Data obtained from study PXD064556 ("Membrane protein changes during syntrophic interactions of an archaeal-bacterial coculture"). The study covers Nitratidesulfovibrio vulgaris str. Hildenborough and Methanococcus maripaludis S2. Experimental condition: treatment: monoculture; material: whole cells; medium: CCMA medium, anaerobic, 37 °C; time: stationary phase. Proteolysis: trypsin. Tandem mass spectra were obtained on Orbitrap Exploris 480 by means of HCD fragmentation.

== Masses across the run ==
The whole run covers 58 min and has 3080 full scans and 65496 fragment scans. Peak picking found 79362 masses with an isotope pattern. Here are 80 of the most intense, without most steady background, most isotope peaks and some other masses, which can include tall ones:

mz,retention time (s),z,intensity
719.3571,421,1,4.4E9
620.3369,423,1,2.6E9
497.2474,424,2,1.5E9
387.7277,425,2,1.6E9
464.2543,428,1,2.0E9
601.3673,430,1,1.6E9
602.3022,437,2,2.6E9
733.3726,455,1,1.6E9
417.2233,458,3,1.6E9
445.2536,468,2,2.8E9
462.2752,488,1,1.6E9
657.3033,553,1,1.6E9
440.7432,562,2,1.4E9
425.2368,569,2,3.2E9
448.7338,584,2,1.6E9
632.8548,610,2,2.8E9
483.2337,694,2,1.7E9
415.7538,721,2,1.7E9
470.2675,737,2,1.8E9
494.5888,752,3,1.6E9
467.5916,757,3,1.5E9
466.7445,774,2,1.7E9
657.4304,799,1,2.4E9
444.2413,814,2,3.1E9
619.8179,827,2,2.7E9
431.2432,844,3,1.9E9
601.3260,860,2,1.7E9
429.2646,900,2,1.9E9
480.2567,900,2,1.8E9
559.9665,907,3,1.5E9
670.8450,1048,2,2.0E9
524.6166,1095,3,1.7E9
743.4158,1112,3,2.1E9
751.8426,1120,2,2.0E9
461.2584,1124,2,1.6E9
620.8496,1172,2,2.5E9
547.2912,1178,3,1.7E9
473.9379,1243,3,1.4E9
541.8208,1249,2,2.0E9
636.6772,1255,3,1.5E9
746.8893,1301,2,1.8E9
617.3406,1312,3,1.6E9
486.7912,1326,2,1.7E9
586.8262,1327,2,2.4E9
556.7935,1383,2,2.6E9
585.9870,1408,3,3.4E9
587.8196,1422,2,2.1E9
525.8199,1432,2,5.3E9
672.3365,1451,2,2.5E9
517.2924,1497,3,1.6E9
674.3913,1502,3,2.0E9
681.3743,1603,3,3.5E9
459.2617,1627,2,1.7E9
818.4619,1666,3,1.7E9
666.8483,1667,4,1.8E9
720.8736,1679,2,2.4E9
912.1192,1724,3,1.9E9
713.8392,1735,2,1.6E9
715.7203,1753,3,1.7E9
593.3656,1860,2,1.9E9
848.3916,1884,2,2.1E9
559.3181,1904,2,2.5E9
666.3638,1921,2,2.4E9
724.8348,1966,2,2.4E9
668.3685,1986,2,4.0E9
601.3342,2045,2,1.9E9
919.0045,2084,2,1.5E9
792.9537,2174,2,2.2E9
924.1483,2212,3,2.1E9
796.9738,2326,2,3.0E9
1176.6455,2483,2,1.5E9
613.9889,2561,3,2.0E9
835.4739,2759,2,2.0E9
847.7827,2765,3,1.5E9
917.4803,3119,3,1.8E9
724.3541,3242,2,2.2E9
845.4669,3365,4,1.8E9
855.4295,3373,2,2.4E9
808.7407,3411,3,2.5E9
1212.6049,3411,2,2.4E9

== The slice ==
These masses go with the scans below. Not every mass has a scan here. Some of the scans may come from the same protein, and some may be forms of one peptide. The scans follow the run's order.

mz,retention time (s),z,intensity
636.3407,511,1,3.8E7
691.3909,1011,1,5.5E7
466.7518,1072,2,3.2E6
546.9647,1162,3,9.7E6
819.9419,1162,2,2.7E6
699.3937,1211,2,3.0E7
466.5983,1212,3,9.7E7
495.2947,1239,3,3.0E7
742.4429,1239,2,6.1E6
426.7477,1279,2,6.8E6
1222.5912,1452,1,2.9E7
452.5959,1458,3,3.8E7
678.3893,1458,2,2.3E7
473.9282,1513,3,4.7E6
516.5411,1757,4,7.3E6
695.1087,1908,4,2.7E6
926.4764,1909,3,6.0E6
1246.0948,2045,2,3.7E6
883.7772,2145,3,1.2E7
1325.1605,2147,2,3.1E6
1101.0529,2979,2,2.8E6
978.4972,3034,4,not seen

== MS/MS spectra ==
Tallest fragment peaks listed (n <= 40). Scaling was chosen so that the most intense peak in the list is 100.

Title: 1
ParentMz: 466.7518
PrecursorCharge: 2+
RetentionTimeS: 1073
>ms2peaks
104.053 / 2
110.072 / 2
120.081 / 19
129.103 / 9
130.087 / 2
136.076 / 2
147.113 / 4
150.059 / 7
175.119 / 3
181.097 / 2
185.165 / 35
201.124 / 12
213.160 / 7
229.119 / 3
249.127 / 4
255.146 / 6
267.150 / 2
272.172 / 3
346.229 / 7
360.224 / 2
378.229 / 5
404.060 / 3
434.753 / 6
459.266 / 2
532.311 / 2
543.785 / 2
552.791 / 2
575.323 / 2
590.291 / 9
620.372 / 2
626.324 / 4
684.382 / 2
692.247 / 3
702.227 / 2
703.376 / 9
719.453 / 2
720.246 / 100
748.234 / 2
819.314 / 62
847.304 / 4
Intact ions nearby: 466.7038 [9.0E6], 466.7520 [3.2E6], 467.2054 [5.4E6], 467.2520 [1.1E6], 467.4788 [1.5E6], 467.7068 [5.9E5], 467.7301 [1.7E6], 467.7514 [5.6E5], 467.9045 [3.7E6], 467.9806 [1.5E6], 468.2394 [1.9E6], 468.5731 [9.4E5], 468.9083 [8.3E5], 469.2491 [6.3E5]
Interpretation: M[+15.9949]PTINVNK
Conf.: 0.90
Other candidates: none
Source protein: Phenylalanine--tRNA ligase beta subunit (pheT, Q6LXU2)
Fragment matches: 147.113 -> y(1) +K, 360.224 -> y(3) +VN, 129.103 -> y(1)-H2O, 130.087 -> y(1)-NH3, 181.097 -> b(2)-CH4SO, 104.053 -> imm(M)

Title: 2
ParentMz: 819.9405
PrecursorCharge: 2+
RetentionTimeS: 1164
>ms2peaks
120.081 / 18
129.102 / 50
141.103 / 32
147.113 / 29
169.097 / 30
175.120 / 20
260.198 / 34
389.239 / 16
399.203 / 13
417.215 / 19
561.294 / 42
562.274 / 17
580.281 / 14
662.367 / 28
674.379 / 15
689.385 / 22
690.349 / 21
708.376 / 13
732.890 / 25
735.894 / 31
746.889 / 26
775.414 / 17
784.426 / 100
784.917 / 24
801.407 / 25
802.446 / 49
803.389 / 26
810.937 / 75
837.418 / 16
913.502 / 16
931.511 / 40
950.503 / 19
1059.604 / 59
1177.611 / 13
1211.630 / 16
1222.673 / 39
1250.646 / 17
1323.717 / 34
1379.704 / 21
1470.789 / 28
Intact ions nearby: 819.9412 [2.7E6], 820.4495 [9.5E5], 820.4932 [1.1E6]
Interpretation: APFTYKEIKGDEIK
Conf.: 0.99
Other candidates: none
Source protein: Phenylalanine--tRNA ligase beta subunit (pheT, Q6LXU2)
Fragment matches: 147.113 -> y(1) +K, 260.198 -> y(2) +I, 389.239 -> y(3) +E, 561.294 -> y(5) +GD, 689.385 -> y(6) +K, 931.511 -> y(8) +EI, 1059.604 -> y(9) +K, 1222.673 -> y(10) +Y, 1323.717 -> y(11) +T, 662.367 -> y(11)^2, 1470.789 -> y(12) +F, 735.894 -> y(12)^2, 784.426 -> y(13)^2 +P, 169.097 -> b(2) +AP, 417.215 -> b(4) +FT, 580.281 -> b(5) +Y, 708.376 -> b(6) +K, 837.418 -> b(7) +E, 950.503 -> b(8) +I, 1250.646 -> b(11) +KGD, 1379.704 -> b(12) +E, 690.349 -> b(12)^2, 746.889 -> b(13)^2 +I, 129.102 -> y(1)-H2O, 913.502 -> y(8)-H2O, 775.414 -> y(13)-H2O^2, 399.203 -> b(4)-H2O, 562.274 -> b(5)-H2O, 141.103 -> a(2), 810.937 -> prec-H2O^2, 120.081 -> imm(F)

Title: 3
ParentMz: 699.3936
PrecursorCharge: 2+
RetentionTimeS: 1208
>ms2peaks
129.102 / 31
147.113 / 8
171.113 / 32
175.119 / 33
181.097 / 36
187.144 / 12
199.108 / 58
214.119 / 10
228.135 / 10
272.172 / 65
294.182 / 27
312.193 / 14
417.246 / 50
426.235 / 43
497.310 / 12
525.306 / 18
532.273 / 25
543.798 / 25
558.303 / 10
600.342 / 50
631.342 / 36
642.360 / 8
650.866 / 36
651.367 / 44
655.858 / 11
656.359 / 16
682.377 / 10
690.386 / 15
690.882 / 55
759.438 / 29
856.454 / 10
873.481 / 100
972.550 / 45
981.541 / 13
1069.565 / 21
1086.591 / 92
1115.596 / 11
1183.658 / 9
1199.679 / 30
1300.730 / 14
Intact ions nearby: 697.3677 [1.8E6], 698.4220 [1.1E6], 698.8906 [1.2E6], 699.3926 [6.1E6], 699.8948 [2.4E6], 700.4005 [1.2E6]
Interpretation: PTINVNKVDLER
Conf.: 0.99
Other candidates: none
Source protein: Phenylalanine--tRNA ligase beta subunit (pheT, Q6LXU2)
Fragment matches: 175.119 -> y(1) +R, 417.246 -> y(3) +LE, 532.273 -> y(4) +D, 631.342 -> y(5) +V, 759.438 -> y(6) +K, 873.481 -> y(7) +N, 972.550 -> y(8) +V, 1086.591 -> y(9) +N, 543.798 -> y(9)^2, 1199.679 -> y(10) +I, 600.342 -> y(10)^2, 1300.730 -> y(11) +T, 650.866 -> y(11)^2, 199.108 -> b(2) +PT, 312.193 -> b(3) +I, 426.235 -> b(4) +N, 525.306 -> b(5) +V, 981.541 -> b(9), 856.454 -> y(7)-NH3, 1069.565 -> y(9)-NH3, 181.097 -> b(2)-H2O, 294.182 -> b(3)-H2O, 171.113 -> a(2), 497.310 -> a(5), 690.386 -> prec-H2O^2, 690.882 -> prec-NH3^2, 214.119 -> internal NV, 228.135 -> internal IN, 651.367 -> y(11)^2 isotope

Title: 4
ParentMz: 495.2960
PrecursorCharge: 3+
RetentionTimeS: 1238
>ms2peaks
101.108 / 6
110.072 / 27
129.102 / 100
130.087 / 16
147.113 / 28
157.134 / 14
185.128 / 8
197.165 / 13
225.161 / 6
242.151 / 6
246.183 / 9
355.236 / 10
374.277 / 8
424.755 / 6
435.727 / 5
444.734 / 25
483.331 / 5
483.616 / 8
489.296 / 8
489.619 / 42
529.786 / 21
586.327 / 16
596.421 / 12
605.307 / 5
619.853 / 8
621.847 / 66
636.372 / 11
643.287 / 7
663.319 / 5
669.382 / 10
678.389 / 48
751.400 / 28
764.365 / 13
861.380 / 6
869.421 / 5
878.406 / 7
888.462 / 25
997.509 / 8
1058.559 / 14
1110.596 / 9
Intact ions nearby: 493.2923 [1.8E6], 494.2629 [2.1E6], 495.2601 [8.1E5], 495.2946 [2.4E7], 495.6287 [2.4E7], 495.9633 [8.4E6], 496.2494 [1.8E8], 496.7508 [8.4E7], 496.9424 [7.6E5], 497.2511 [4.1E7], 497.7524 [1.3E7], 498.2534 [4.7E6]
Interpretation: KLAIGIHDFDKVK
Conf.: 0.99
Other candidates: none
Source protein: Phenylalanine--tRNA ligase beta subunit (pheT, Q6LXU2)
Fragment matches: 147.113 -> y(1) +K, 246.183 -> y(2) +V, 374.277 -> y(3) +K, 636.372 -> y(5) +FD, 751.400 -> y(6) +D, 888.462 -> y(7) +H, 444.734 -> y(7)^2, 1058.559 -> y(9) +GI, 529.786 -> y(9)^2, 586.327 -> y(10)^2 +I, 621.847 -> y(11)^2 +A, 678.389 -> y(12)^2 +L, 483.331 -> b(5), 596.421 -> b(6) +I, 424.755 -> b(8)^2 +HD, 1110.596 -> b(10) +FD, 619.853 -> b(11)^2 +K, 669.382 -> b(12)^2 +V, 129.102 -> y(1)-H2O, 130.087 -> y(1)-NH3, 435.727 -> y(7)-H2O^2, 225.161 -> b(2)-NH3, 101.108 -> a(1), 489.619 -> prec-NH3^3, 157.134 -> internal LA-CO, 185.128 -> internal LA, 242.151 -> internal AIG, 355.236 -> internal LAIG, 110.072 -> imm(H)

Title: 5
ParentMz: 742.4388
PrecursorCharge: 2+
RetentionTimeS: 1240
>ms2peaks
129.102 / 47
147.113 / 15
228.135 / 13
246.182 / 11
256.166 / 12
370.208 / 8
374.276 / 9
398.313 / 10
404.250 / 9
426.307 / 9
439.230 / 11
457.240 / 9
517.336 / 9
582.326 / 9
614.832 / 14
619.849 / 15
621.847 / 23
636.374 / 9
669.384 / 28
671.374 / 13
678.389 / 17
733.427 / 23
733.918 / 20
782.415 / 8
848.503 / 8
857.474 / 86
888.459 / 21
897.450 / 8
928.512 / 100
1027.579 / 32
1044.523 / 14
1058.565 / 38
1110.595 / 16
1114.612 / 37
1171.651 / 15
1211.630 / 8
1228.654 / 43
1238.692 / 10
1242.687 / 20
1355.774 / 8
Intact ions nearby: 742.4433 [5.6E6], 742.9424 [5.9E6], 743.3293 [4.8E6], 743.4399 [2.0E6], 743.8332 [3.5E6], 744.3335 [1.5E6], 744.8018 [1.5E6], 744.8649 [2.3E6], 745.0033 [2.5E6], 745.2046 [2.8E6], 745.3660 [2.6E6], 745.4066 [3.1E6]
Same neutral mass as scan 4, at another charge and at about the same time. Shared peaks include that scan's y(1), y(2), y(3), y(5), y(7), y(9), y(11)^2 and y(12)^2.
Interpretation: KLAIGIHDFDKVK
Conf.: 0.99
Other candidates: none
Source protein: Phenylalanine--tRNA ligase beta subunit (pheT, Q6LXU2)
Fragment matches: 147.113 -> y(1) +K, 246.182 -> y(2) +V, 374.276 -> y(3) +K, 636.374 -> y(5) +FD, 888.459 -> y(7) +HD, 1058.565 -> y(9) +GI, 1171.651 -> y(10) +I, 1242.687 -> y(11) +A, 621.847 -> y(11)^2, 1355.774 -> y(12) +L, 678.389 -> y(12)^2, 426.307 -> b(4), 848.503 -> b(8), 1110.595 -> b(10) +FD, 1238.692 -> b(11) +K, 619.849 -> b(11)^2, 669.384 -> b(12)^2 +V, 129.102 -> y(1)-H2O, 398.313 -> a(4), 733.427 -> prec-H2O^2, 733.918 -> prec-NH3^2

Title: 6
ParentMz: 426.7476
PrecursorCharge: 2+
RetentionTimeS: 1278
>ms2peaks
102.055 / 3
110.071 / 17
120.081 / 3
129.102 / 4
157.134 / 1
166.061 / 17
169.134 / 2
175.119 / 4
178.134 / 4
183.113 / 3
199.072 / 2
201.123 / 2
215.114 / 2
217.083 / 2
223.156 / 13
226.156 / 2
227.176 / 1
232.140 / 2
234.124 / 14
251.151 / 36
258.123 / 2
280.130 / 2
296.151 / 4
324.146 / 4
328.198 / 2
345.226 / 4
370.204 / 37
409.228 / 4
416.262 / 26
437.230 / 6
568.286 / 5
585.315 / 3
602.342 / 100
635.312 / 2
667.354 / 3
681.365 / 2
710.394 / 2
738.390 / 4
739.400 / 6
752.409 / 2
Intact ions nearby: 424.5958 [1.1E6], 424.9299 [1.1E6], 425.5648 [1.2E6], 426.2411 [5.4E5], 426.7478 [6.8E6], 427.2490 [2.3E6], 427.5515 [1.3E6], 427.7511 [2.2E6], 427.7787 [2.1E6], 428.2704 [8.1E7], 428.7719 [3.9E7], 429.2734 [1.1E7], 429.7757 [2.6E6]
Interpretation: LHWAIGR
Conf.: 0.99
Other candidates: none
Source protein: Phenylalanine--tRNA ligase beta subunit (pheT, Q6LXU2)
Fragment matches: 175.119 -> y(1) +R, 232.140 -> y(2) +G, 345.226 -> y(3) +I, 416.262 -> y(4) +A, 602.342 -> y(5) +W, 739.400 -> y(6) +H, 370.204 -> y(6)^2, 251.151 -> b(2) +LH, 437.230 -> b(3) +W, 215.114 -> y(2)-NH3, 328.198 -> y(3)-NH3, 585.315 -> y(5)-NH3, 223.156 -> a(2), 258.123 -> internal WA, 296.151 -> internal HW-CO, 324.146 -> internal HW, 110.071 -> imm(H)

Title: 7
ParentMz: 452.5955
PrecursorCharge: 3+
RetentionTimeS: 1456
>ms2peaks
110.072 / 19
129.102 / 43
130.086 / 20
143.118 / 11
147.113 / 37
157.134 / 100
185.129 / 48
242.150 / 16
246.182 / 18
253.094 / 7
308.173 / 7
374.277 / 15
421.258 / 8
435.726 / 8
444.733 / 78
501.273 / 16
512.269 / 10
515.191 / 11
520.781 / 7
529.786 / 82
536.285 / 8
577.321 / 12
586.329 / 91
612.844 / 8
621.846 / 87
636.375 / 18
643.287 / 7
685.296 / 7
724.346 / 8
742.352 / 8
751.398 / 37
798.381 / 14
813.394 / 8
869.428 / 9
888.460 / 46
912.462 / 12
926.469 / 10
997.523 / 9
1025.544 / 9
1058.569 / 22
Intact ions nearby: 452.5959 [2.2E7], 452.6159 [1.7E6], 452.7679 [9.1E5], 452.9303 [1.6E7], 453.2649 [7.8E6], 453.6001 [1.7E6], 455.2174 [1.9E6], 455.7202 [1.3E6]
Relative to scan 5, the neutral mass is about 128.10 Da lighter. Recurring here: that scan's y(1), y(2), y(3), y(5), y(7), y(9) and y(11)^2.
Interpretation: LAIGIHDFDKVK
Conf.: 0.99
Other candidates: none
Source protein: Phenylalanine--tRNA ligase beta subunit (pheT, Q6LXU2)
Fragment matches: 147.113 -> y(1) +K, 246.182 -> y(2) +V, 374.277 -> y(3) +K, 636.375 -> y(5) +FD, 751.398 -> y(6) +D, 888.460 -> y(7) +H, 444.733 -> y(7)^2, 501.273 -> y(8)^2 +I, 1058.569 -> y(9) +G, 529.786 -> y(9)^2, 586.329 -> y(10)^2 +I, 621.846 -> y(11)^2 +A, 185.129 -> b(2) +LA, 129.102 -> y(1)-H2O, 130.086 -> y(1)-NH3, 435.726 -> y(7)-H2O^2, 520.781 -> y(9)-H2O^2, 577.321 -> y(10)-H2O^2, 612.844 -> y(11)-H2O^2, 157.134 -> a(2), 242.150 -> internal AIG, 253.094 -> internal HD, 308.173 -> internal GIH, 421.258 -> internal IGIH, 515.191 -> internal HDFD, 110.072 -> imm(H)

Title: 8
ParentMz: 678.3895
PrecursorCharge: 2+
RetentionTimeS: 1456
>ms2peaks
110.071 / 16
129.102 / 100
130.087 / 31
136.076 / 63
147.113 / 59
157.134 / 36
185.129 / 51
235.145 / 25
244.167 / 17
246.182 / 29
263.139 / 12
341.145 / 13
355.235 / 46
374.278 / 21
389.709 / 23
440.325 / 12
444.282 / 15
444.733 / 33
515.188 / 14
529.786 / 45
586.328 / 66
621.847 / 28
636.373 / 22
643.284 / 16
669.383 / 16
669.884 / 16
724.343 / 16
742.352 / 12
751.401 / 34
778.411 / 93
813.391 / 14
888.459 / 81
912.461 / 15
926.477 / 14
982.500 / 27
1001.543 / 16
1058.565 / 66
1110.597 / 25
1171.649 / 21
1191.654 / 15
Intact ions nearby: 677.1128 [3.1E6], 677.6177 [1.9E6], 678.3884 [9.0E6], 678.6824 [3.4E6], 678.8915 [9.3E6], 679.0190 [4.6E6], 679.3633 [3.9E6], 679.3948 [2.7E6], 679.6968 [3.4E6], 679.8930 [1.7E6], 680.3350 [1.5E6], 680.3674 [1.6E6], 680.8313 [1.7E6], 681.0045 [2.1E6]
Same neutral mass as scan 7, in a different charge state and at about the same time. The peaks in common include scan 7's y(5), y(6), y(7), y(7)^2, y(9), y(9)^2, y(10)^2 and y(11)^2.
Interpretation: LAIGIHDFDKVK
Conf.: 0.99
Other candidates: none
Source protein: Phenylalanine--tRNA ligase beta subunit (pheT, Q6LXU2)
Fragment matches: 147.113 -> y(1) +K, 246.182 -> y(2) +V, 374.278 -> y(3) +K, 636.373 -> y(5) +FD, 751.401 -> y(6) +D, 888.459 -> y(7) +H, 444.733 -> y(7)^2, 1001.543 -> y(8) +I, 1058.565 -> y(9) +G, 529.786 -> y(9)^2, 1171.649 -> y(10) +I, 586.328 -> y(10)^2, 621.847 -> y(11)^2 +A, 185.129 -> b(2) +LA, 355.235 -> b(4) +IG, 982.500 -> b(9), 1110.597 -> b(10) +K, 129.102 -> y(1)-H2O, 130.087 -> y(1)-NH3, 1191.654 -> b(11)-H2O, 157.134 -> a(2), 669.383 -> prec-H2O^2, 515.188 -> internal HDFD, 110.071 -> imm(H), 669.884 -> prec-H2O^2 isotope

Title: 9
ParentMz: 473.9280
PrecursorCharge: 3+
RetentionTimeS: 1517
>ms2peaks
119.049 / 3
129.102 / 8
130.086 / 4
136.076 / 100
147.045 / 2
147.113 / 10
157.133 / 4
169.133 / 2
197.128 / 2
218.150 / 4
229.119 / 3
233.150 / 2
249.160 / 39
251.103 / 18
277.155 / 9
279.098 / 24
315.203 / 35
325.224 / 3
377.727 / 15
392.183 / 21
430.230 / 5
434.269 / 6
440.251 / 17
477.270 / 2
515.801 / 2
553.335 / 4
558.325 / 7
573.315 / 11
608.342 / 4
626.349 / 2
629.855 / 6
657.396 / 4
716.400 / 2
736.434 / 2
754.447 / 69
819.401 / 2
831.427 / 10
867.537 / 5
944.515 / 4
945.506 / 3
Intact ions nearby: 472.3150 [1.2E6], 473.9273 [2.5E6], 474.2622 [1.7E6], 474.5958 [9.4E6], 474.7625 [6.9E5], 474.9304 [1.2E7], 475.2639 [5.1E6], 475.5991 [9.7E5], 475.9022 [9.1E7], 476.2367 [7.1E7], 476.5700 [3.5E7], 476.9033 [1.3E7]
Interpretation: not identified
Seems to contain ions of: YLDYLPVKDPAK/3 at m/z 474.60, with 147.113 -> y(1), 218.150 -> y(2), 277.155 -> b(2), 315.203 -> y(3), 392.183 -> b(3), 430.230 -> y(4), 558.325 -> y(5), 657.396 -> y(6), 754.447 -> y(7)

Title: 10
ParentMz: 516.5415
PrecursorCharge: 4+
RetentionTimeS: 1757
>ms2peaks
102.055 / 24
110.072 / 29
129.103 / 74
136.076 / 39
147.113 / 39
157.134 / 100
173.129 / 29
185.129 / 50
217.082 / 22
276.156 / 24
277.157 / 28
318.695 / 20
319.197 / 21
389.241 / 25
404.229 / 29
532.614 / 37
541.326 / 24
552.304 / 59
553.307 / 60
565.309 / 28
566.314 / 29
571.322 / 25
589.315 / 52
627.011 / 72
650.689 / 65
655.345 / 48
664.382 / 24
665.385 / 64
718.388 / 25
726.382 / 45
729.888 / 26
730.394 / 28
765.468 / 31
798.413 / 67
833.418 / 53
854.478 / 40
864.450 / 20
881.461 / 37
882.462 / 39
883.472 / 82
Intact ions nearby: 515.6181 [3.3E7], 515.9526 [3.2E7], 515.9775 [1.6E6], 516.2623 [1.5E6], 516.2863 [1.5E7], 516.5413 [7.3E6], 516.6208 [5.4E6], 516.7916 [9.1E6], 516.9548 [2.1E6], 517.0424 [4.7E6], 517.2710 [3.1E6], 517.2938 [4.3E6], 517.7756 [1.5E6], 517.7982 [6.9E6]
Against scan 7, the neutral mass is about 707.37 Da heavier. Shared peaks include scan 7's b(2) and y(1). Shifted by that mass, divided by the ion's charge: scan 7's y(7)^2 to 798.413 (y(13)^2 here), y(9)^2 to 883.472 (y(15)^2 here).
Interpretation: LAIGIHDFDKVKAPFTYK
Conf.: 0.99
Other candidates: none
Source protein: Phenylalanine--tRNA ligase beta subunit (pheT, Q6LXU2)
Fragment matches: 147.113 -> y(1) +K, 655.345 -> y(5), 726.382 -> y(6) +A, 854.478 -> y(7) +K, 541.326 -> y(9)^2 +KV, 729.888 -> y(12)^2 +DFD, 798.413 -> y(13)^2 +H, 532.614 -> y(13)^3, 883.472 -> y(15)^2 +GI, 589.315 -> y(15)^3, 627.011 -> y(16)^3 +I, 650.689 -> y(17)^3 +A, 185.129 -> b(2) +LA, 129.103 -> y(1)-H2O, 157.134 -> a(2), 110.072 -> imm(H), 136.076 -> imm(Y), 730.394 -> y(12)^2 isotope
Probably co-isolated: SGLHLGVSEIYLEK/3 at m/z 515.62, with 276.156 -> y(2), 389.241 -> y(3), 552.304 -> y(4), 565.309 -> b(6), 664.382 -> b(7), 665.385 -> y(5), 881.461 -> y(7)

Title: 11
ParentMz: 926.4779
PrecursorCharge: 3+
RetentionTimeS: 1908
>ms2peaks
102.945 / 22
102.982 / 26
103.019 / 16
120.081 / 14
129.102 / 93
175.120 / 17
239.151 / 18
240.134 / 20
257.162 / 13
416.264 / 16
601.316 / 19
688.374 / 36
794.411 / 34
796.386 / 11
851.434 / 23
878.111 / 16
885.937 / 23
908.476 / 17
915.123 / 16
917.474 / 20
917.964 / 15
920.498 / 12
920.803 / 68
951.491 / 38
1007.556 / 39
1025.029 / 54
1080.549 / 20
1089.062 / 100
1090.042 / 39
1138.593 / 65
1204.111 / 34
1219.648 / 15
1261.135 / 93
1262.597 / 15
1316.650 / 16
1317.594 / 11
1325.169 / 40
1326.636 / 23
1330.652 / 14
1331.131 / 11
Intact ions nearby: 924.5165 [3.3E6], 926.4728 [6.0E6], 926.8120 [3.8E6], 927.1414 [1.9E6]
Interpretation: KQNMVQFSINPDRPDYLSVEGLAR
Conf.: 0.99
Other candidates: none
Source protein: Phenylalanine--tRNA ligase beta subunit (pheT, Q6LXU2)
Fragment matches: 175.120 -> y(1) +R, 416.264 -> y(4) +GLA, 1007.556 -> y(9), 1219.648 -> y(11) +PD, 688.374 -> y(12)^2 +R, 794.411 -> y(14)^2 +PD, 851.434 -> y(15)^2 +N, 951.491 -> y(17)^2 +SI, 1025.029 -> y(18)^2 +F, 1089.062 -> y(19)^2 +Q, 1138.593 -> y(20)^2 +V, 1204.111 -> y(21)^2 +M, 1261.135 -> y(22)^2 +N, 1325.169 -> y(23)^2 +Q, 257.162 -> b(2) +KQ, 601.316 -> b(5) +NMV, 885.937 -> b(15)^2, 1080.549 -> y(19)-NH3^2, 1316.650 -> y(23)-NH3^2, 239.151 -> b(2)-H2O, 240.134 -> b(2)-NH3, 920.803 -> prec-NH3^3, 120.081 -> imm(F)

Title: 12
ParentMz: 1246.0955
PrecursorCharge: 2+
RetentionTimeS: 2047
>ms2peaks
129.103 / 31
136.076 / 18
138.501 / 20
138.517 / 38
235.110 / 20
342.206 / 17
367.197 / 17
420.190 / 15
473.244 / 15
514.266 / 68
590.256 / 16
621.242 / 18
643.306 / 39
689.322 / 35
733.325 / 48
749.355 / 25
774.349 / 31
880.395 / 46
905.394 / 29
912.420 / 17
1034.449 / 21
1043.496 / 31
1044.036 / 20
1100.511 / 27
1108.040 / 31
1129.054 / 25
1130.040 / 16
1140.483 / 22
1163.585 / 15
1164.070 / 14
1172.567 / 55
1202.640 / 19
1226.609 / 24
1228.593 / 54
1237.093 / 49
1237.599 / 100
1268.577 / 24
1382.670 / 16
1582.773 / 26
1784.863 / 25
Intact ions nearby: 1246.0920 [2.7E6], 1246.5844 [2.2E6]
Interpretation: no confident match

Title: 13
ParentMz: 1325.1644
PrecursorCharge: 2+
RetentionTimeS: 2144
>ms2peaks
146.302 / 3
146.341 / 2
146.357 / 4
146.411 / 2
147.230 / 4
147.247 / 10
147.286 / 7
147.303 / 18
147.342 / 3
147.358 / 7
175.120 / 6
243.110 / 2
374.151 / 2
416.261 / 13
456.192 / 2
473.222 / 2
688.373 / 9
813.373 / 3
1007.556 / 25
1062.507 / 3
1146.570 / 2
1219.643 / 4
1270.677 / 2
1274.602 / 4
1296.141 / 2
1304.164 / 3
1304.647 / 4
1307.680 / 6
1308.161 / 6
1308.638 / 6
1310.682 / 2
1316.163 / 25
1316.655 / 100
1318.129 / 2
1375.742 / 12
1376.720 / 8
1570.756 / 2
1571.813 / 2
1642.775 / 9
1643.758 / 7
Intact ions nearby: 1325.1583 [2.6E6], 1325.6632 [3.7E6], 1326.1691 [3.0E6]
Against scan 11, this peptide measures about 128.10 Da lighter. Shared peaks include scan 11's y(1), y(4), y(9), y(11) and y(12)^2. Moved by the same mass: scan 11's b(5) to 473.222 (b(4) here).
Interpretation: QNMVQFSINPDRPDYLSVEGLAR
Conf.: 0.90
Other candidates: none
Source protein: Phenylalanine--tRNA ligase beta subunit (pheT, Q6LXU2)
Fragment matches: 175.120 -> y(1) +R, 416.261 -> y(4) +GLA, 1007.556 -> y(9), 1219.643 -> y(11) +PD, 1375.742 -> y(12) +R, 688.373 -> y(12)^2, 243.110 -> b(2) +QN, 374.151 -> b(3) +M, 473.222 -> b(4) +V, 1062.507 -> b(9), 1642.775 -> b(14), 456.192 -> b(4)-NH3, 813.373 -> b(14)-NH3^2, 1316.163 -> prec-H2O^2, 1316.655 -> prec-NH3^2

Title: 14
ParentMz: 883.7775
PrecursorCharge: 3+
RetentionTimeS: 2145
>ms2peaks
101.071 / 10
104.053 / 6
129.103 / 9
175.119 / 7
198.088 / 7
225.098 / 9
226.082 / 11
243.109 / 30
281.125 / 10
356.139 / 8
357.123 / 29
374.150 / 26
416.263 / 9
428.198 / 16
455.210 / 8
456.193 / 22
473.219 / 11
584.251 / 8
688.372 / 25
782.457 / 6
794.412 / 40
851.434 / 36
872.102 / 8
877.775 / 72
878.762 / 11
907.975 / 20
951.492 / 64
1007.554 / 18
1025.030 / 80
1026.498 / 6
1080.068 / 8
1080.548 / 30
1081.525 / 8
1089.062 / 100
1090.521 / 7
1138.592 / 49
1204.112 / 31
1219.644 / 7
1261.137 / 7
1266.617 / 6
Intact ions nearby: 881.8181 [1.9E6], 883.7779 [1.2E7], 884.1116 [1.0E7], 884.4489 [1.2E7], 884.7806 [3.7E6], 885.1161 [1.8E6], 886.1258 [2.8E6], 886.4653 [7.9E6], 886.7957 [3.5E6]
Same neutral mass as scan 13, at another charge and at about the same time. Recurring here: scan 13's b(2), b(3), b(4), y(1), y(4), y(9), y(11) and y(12)^2.
Interpretation: QNMVQFSINPDRPDYLSVEGLAR
Conf.: 0.99
Other candidates: none
Source protein: Phenylalanine--tRNA ligase beta subunit (pheT, Q6LXU2)
Fragment matches: 175.119 -> y(1) +R, 416.263 -> y(4) +GLA, 1007.554 -> y(9), 1219.644 -> y(11) +PD, 688.372 -> y(12)^2 +R, 794.412 -> y(14)^2 +PD, 851.434 -> y(15)^2 +N, 907.975 -> y(16)^2 +I, 951.492 -> y(17)^2 +S, 1025.030 -> y(18)^2 +F, 1089.062 -> y(19)^2 +Q, 1138.592 -> y(20)^2 +V, 1204.112 -> y(21)^2 +M, 1261.137 -> y(22)^2 +N, 243.109 -> b(2) +QN, 374.150 -> b(3) +M, 473.219 -> b(4) +V, 1080.548 -> y(19)-NH3^2, 225.098 -> b(2)-H2O, 226.082 -> b(2)-NH3, 356.139 -> b(3)-H2O, 357.123 -> b(3)-NH3, 455.210 -> b(4)-H2O, 456.193 -> b(4)-NH3, 584.251 -> b(5)-NH3, 101.071 -> a(1), 877.775 -> prec-H2O^3, 104.053 -> imm(M)

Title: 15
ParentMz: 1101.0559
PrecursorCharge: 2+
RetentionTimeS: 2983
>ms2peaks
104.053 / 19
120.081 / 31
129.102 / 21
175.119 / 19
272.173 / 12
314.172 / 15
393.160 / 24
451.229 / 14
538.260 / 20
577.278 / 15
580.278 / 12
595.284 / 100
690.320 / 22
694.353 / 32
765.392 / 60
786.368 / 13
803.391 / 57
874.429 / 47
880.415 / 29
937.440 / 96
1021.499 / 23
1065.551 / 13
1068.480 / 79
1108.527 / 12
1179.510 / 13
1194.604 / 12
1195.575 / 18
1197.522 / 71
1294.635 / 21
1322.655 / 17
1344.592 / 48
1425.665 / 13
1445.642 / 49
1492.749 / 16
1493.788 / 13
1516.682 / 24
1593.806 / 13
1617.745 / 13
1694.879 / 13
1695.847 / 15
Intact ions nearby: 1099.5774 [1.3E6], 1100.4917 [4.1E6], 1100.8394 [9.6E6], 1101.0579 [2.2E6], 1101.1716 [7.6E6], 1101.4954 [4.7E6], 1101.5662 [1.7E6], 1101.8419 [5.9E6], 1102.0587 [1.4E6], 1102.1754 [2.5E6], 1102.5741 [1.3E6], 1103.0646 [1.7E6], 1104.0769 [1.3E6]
Interpretation: GFMGITTGIQEFEVLDSDIK selected as M+1
Conf.: 0.45
Other candidates: GFMGITTGIQEFEVIDSDIK selected as M+1, probability 0.45
The I/L forms fit the peaks equally well.
Source protein: Phenylalanine--tRNA ligase beta subunit (pheT, Q6LXU2)
Fragment matches (top candidate): 577.278 -> y(5), 1065.551 -> y(9), 1194.604 -> y(10) +E, 1322.655 -> y(11) +Q, 1492.749 -> y(13) +GI, 1593.806 -> y(14) +T, 1694.879 -> y(15) +T, 393.160 -> b(4), 129.102 -> y(1)-H2O, 690.320 -> b(7)-H2O, 104.053 -> imm(M), 120.081 -> imm(F)

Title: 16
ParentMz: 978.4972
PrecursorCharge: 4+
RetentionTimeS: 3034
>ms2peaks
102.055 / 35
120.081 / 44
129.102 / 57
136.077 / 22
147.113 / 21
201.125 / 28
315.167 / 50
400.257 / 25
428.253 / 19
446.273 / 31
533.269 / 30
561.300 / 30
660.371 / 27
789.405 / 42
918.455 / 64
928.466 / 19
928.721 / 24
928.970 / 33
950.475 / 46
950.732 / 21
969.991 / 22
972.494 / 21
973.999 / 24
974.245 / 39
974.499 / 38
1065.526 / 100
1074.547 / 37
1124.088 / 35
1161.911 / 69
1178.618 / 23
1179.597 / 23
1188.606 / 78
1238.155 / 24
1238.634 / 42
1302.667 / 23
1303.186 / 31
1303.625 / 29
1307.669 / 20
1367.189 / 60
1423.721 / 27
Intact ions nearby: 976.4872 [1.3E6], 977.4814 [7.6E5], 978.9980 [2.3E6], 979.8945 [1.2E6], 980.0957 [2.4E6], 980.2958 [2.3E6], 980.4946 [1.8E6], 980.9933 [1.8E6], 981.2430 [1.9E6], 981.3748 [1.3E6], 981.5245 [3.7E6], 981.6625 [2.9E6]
Interpretation: LSNISLSDKLIEDRFPMMGVEVEEIFEEVDKNGK
Conf.: 0.90
Other candidates: none
Source protein: Phenylalanine--tRNA ligase beta subunit (pheT, Q6LXU2)
Fragment matches: 147.113 -> y(1) +K, 446.273 -> y(4) +KNG, 561.300 -> y(5) +D, 660.371 -> y(6) +V, 789.405 -> y(7) +E, 918.455 -> y(8) +E, 1065.526 -> y(9) +F, 533.269 -> y(9)^2, 1178.618 -> y(10) +I, 1307.669 -> y(11) +E, 1161.911 -> y(30)^3, 928.466 -> y(32)^4 +NI, 201.125 -> b(2) +LS, 315.167 -> b(3) +N, 428.253 -> b(4) +I, 1074.547 -> b(19)^2, 1124.088 -> b(20)^2 +V, 1188.606 -> b(21)^2 +E, 1238.155 -> b(22)^2 +V, 1302.667 -> b(23)^2 +E, 1367.189 -> b(24)^2 +E, 1423.721 -> b(25)^2 +I, 129.102 -> y(1)-H2O, 1179.597 -> b(21)-H2O^2, 400.257 -> a(4), 973.999 -> prec-H2O^4, 974.245 -> prec-NH3^4, 102.055 -> imm(E), 120.081 -> imm(F), 928.721 -> y(32)^4 isotope, 928.970 -> y(32)^4 2nd isotope, 974.499 -> prec-NH3^4 isotope

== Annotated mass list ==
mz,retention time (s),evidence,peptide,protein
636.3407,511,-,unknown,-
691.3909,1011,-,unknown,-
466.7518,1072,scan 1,M[+15.9949]PTINVNK,pheT
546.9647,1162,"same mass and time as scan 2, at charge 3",APFTYKEIKGDEIK,pheT
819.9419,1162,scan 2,APFTYKEIKGDEIK,pheT
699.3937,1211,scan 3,PTINVNKVDLER,pheT
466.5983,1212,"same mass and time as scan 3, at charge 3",PTINVNKVDLER,pheT
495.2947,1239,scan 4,KLAIGIHDFDKVK,pheT
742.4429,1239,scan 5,KLAIGIHDFDKVK,pheT
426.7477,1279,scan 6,LHWAIGR,pheT
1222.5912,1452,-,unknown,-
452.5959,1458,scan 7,LAIGIHDFDKVK,pheT
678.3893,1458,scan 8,LAIGIHDFDKVK,pheT
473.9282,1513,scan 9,unknown,-
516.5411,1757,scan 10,LAIGIHDFDKVKAPFTYK,pheT
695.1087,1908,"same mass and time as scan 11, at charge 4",KQNMVQFSINPDRPDYLSVEGLAR,pheT
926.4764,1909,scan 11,KQNMVQFSINPDRPDYLSVEGLAR,pheT
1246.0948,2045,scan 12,unknown,-
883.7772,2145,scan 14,QNMVQFSINPDRPDYLSVEGLAR,pheT
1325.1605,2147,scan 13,QNMVQFSINPDRPDYLSVEGLAR,pheT
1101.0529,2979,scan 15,GFMGITTGIQEFEVLDSDIK selected as M+1 (I or L uncertain),pheT
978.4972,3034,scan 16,LSNISLSDKLIEDRFPMMGVEVEEIFEEVDKNGK,pheT

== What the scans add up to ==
- Scans 1, 2, 3, 4, 5, 6, 7, 8, 10, 11, 13, 14, 15 and 16: 11 peptides of Phenylalanine--tRNA ligase beta subunit (pheT, Q6LXU2). These scans cover residues 1-71, 75-94, 131-137 and 141-167 of its 554 residues.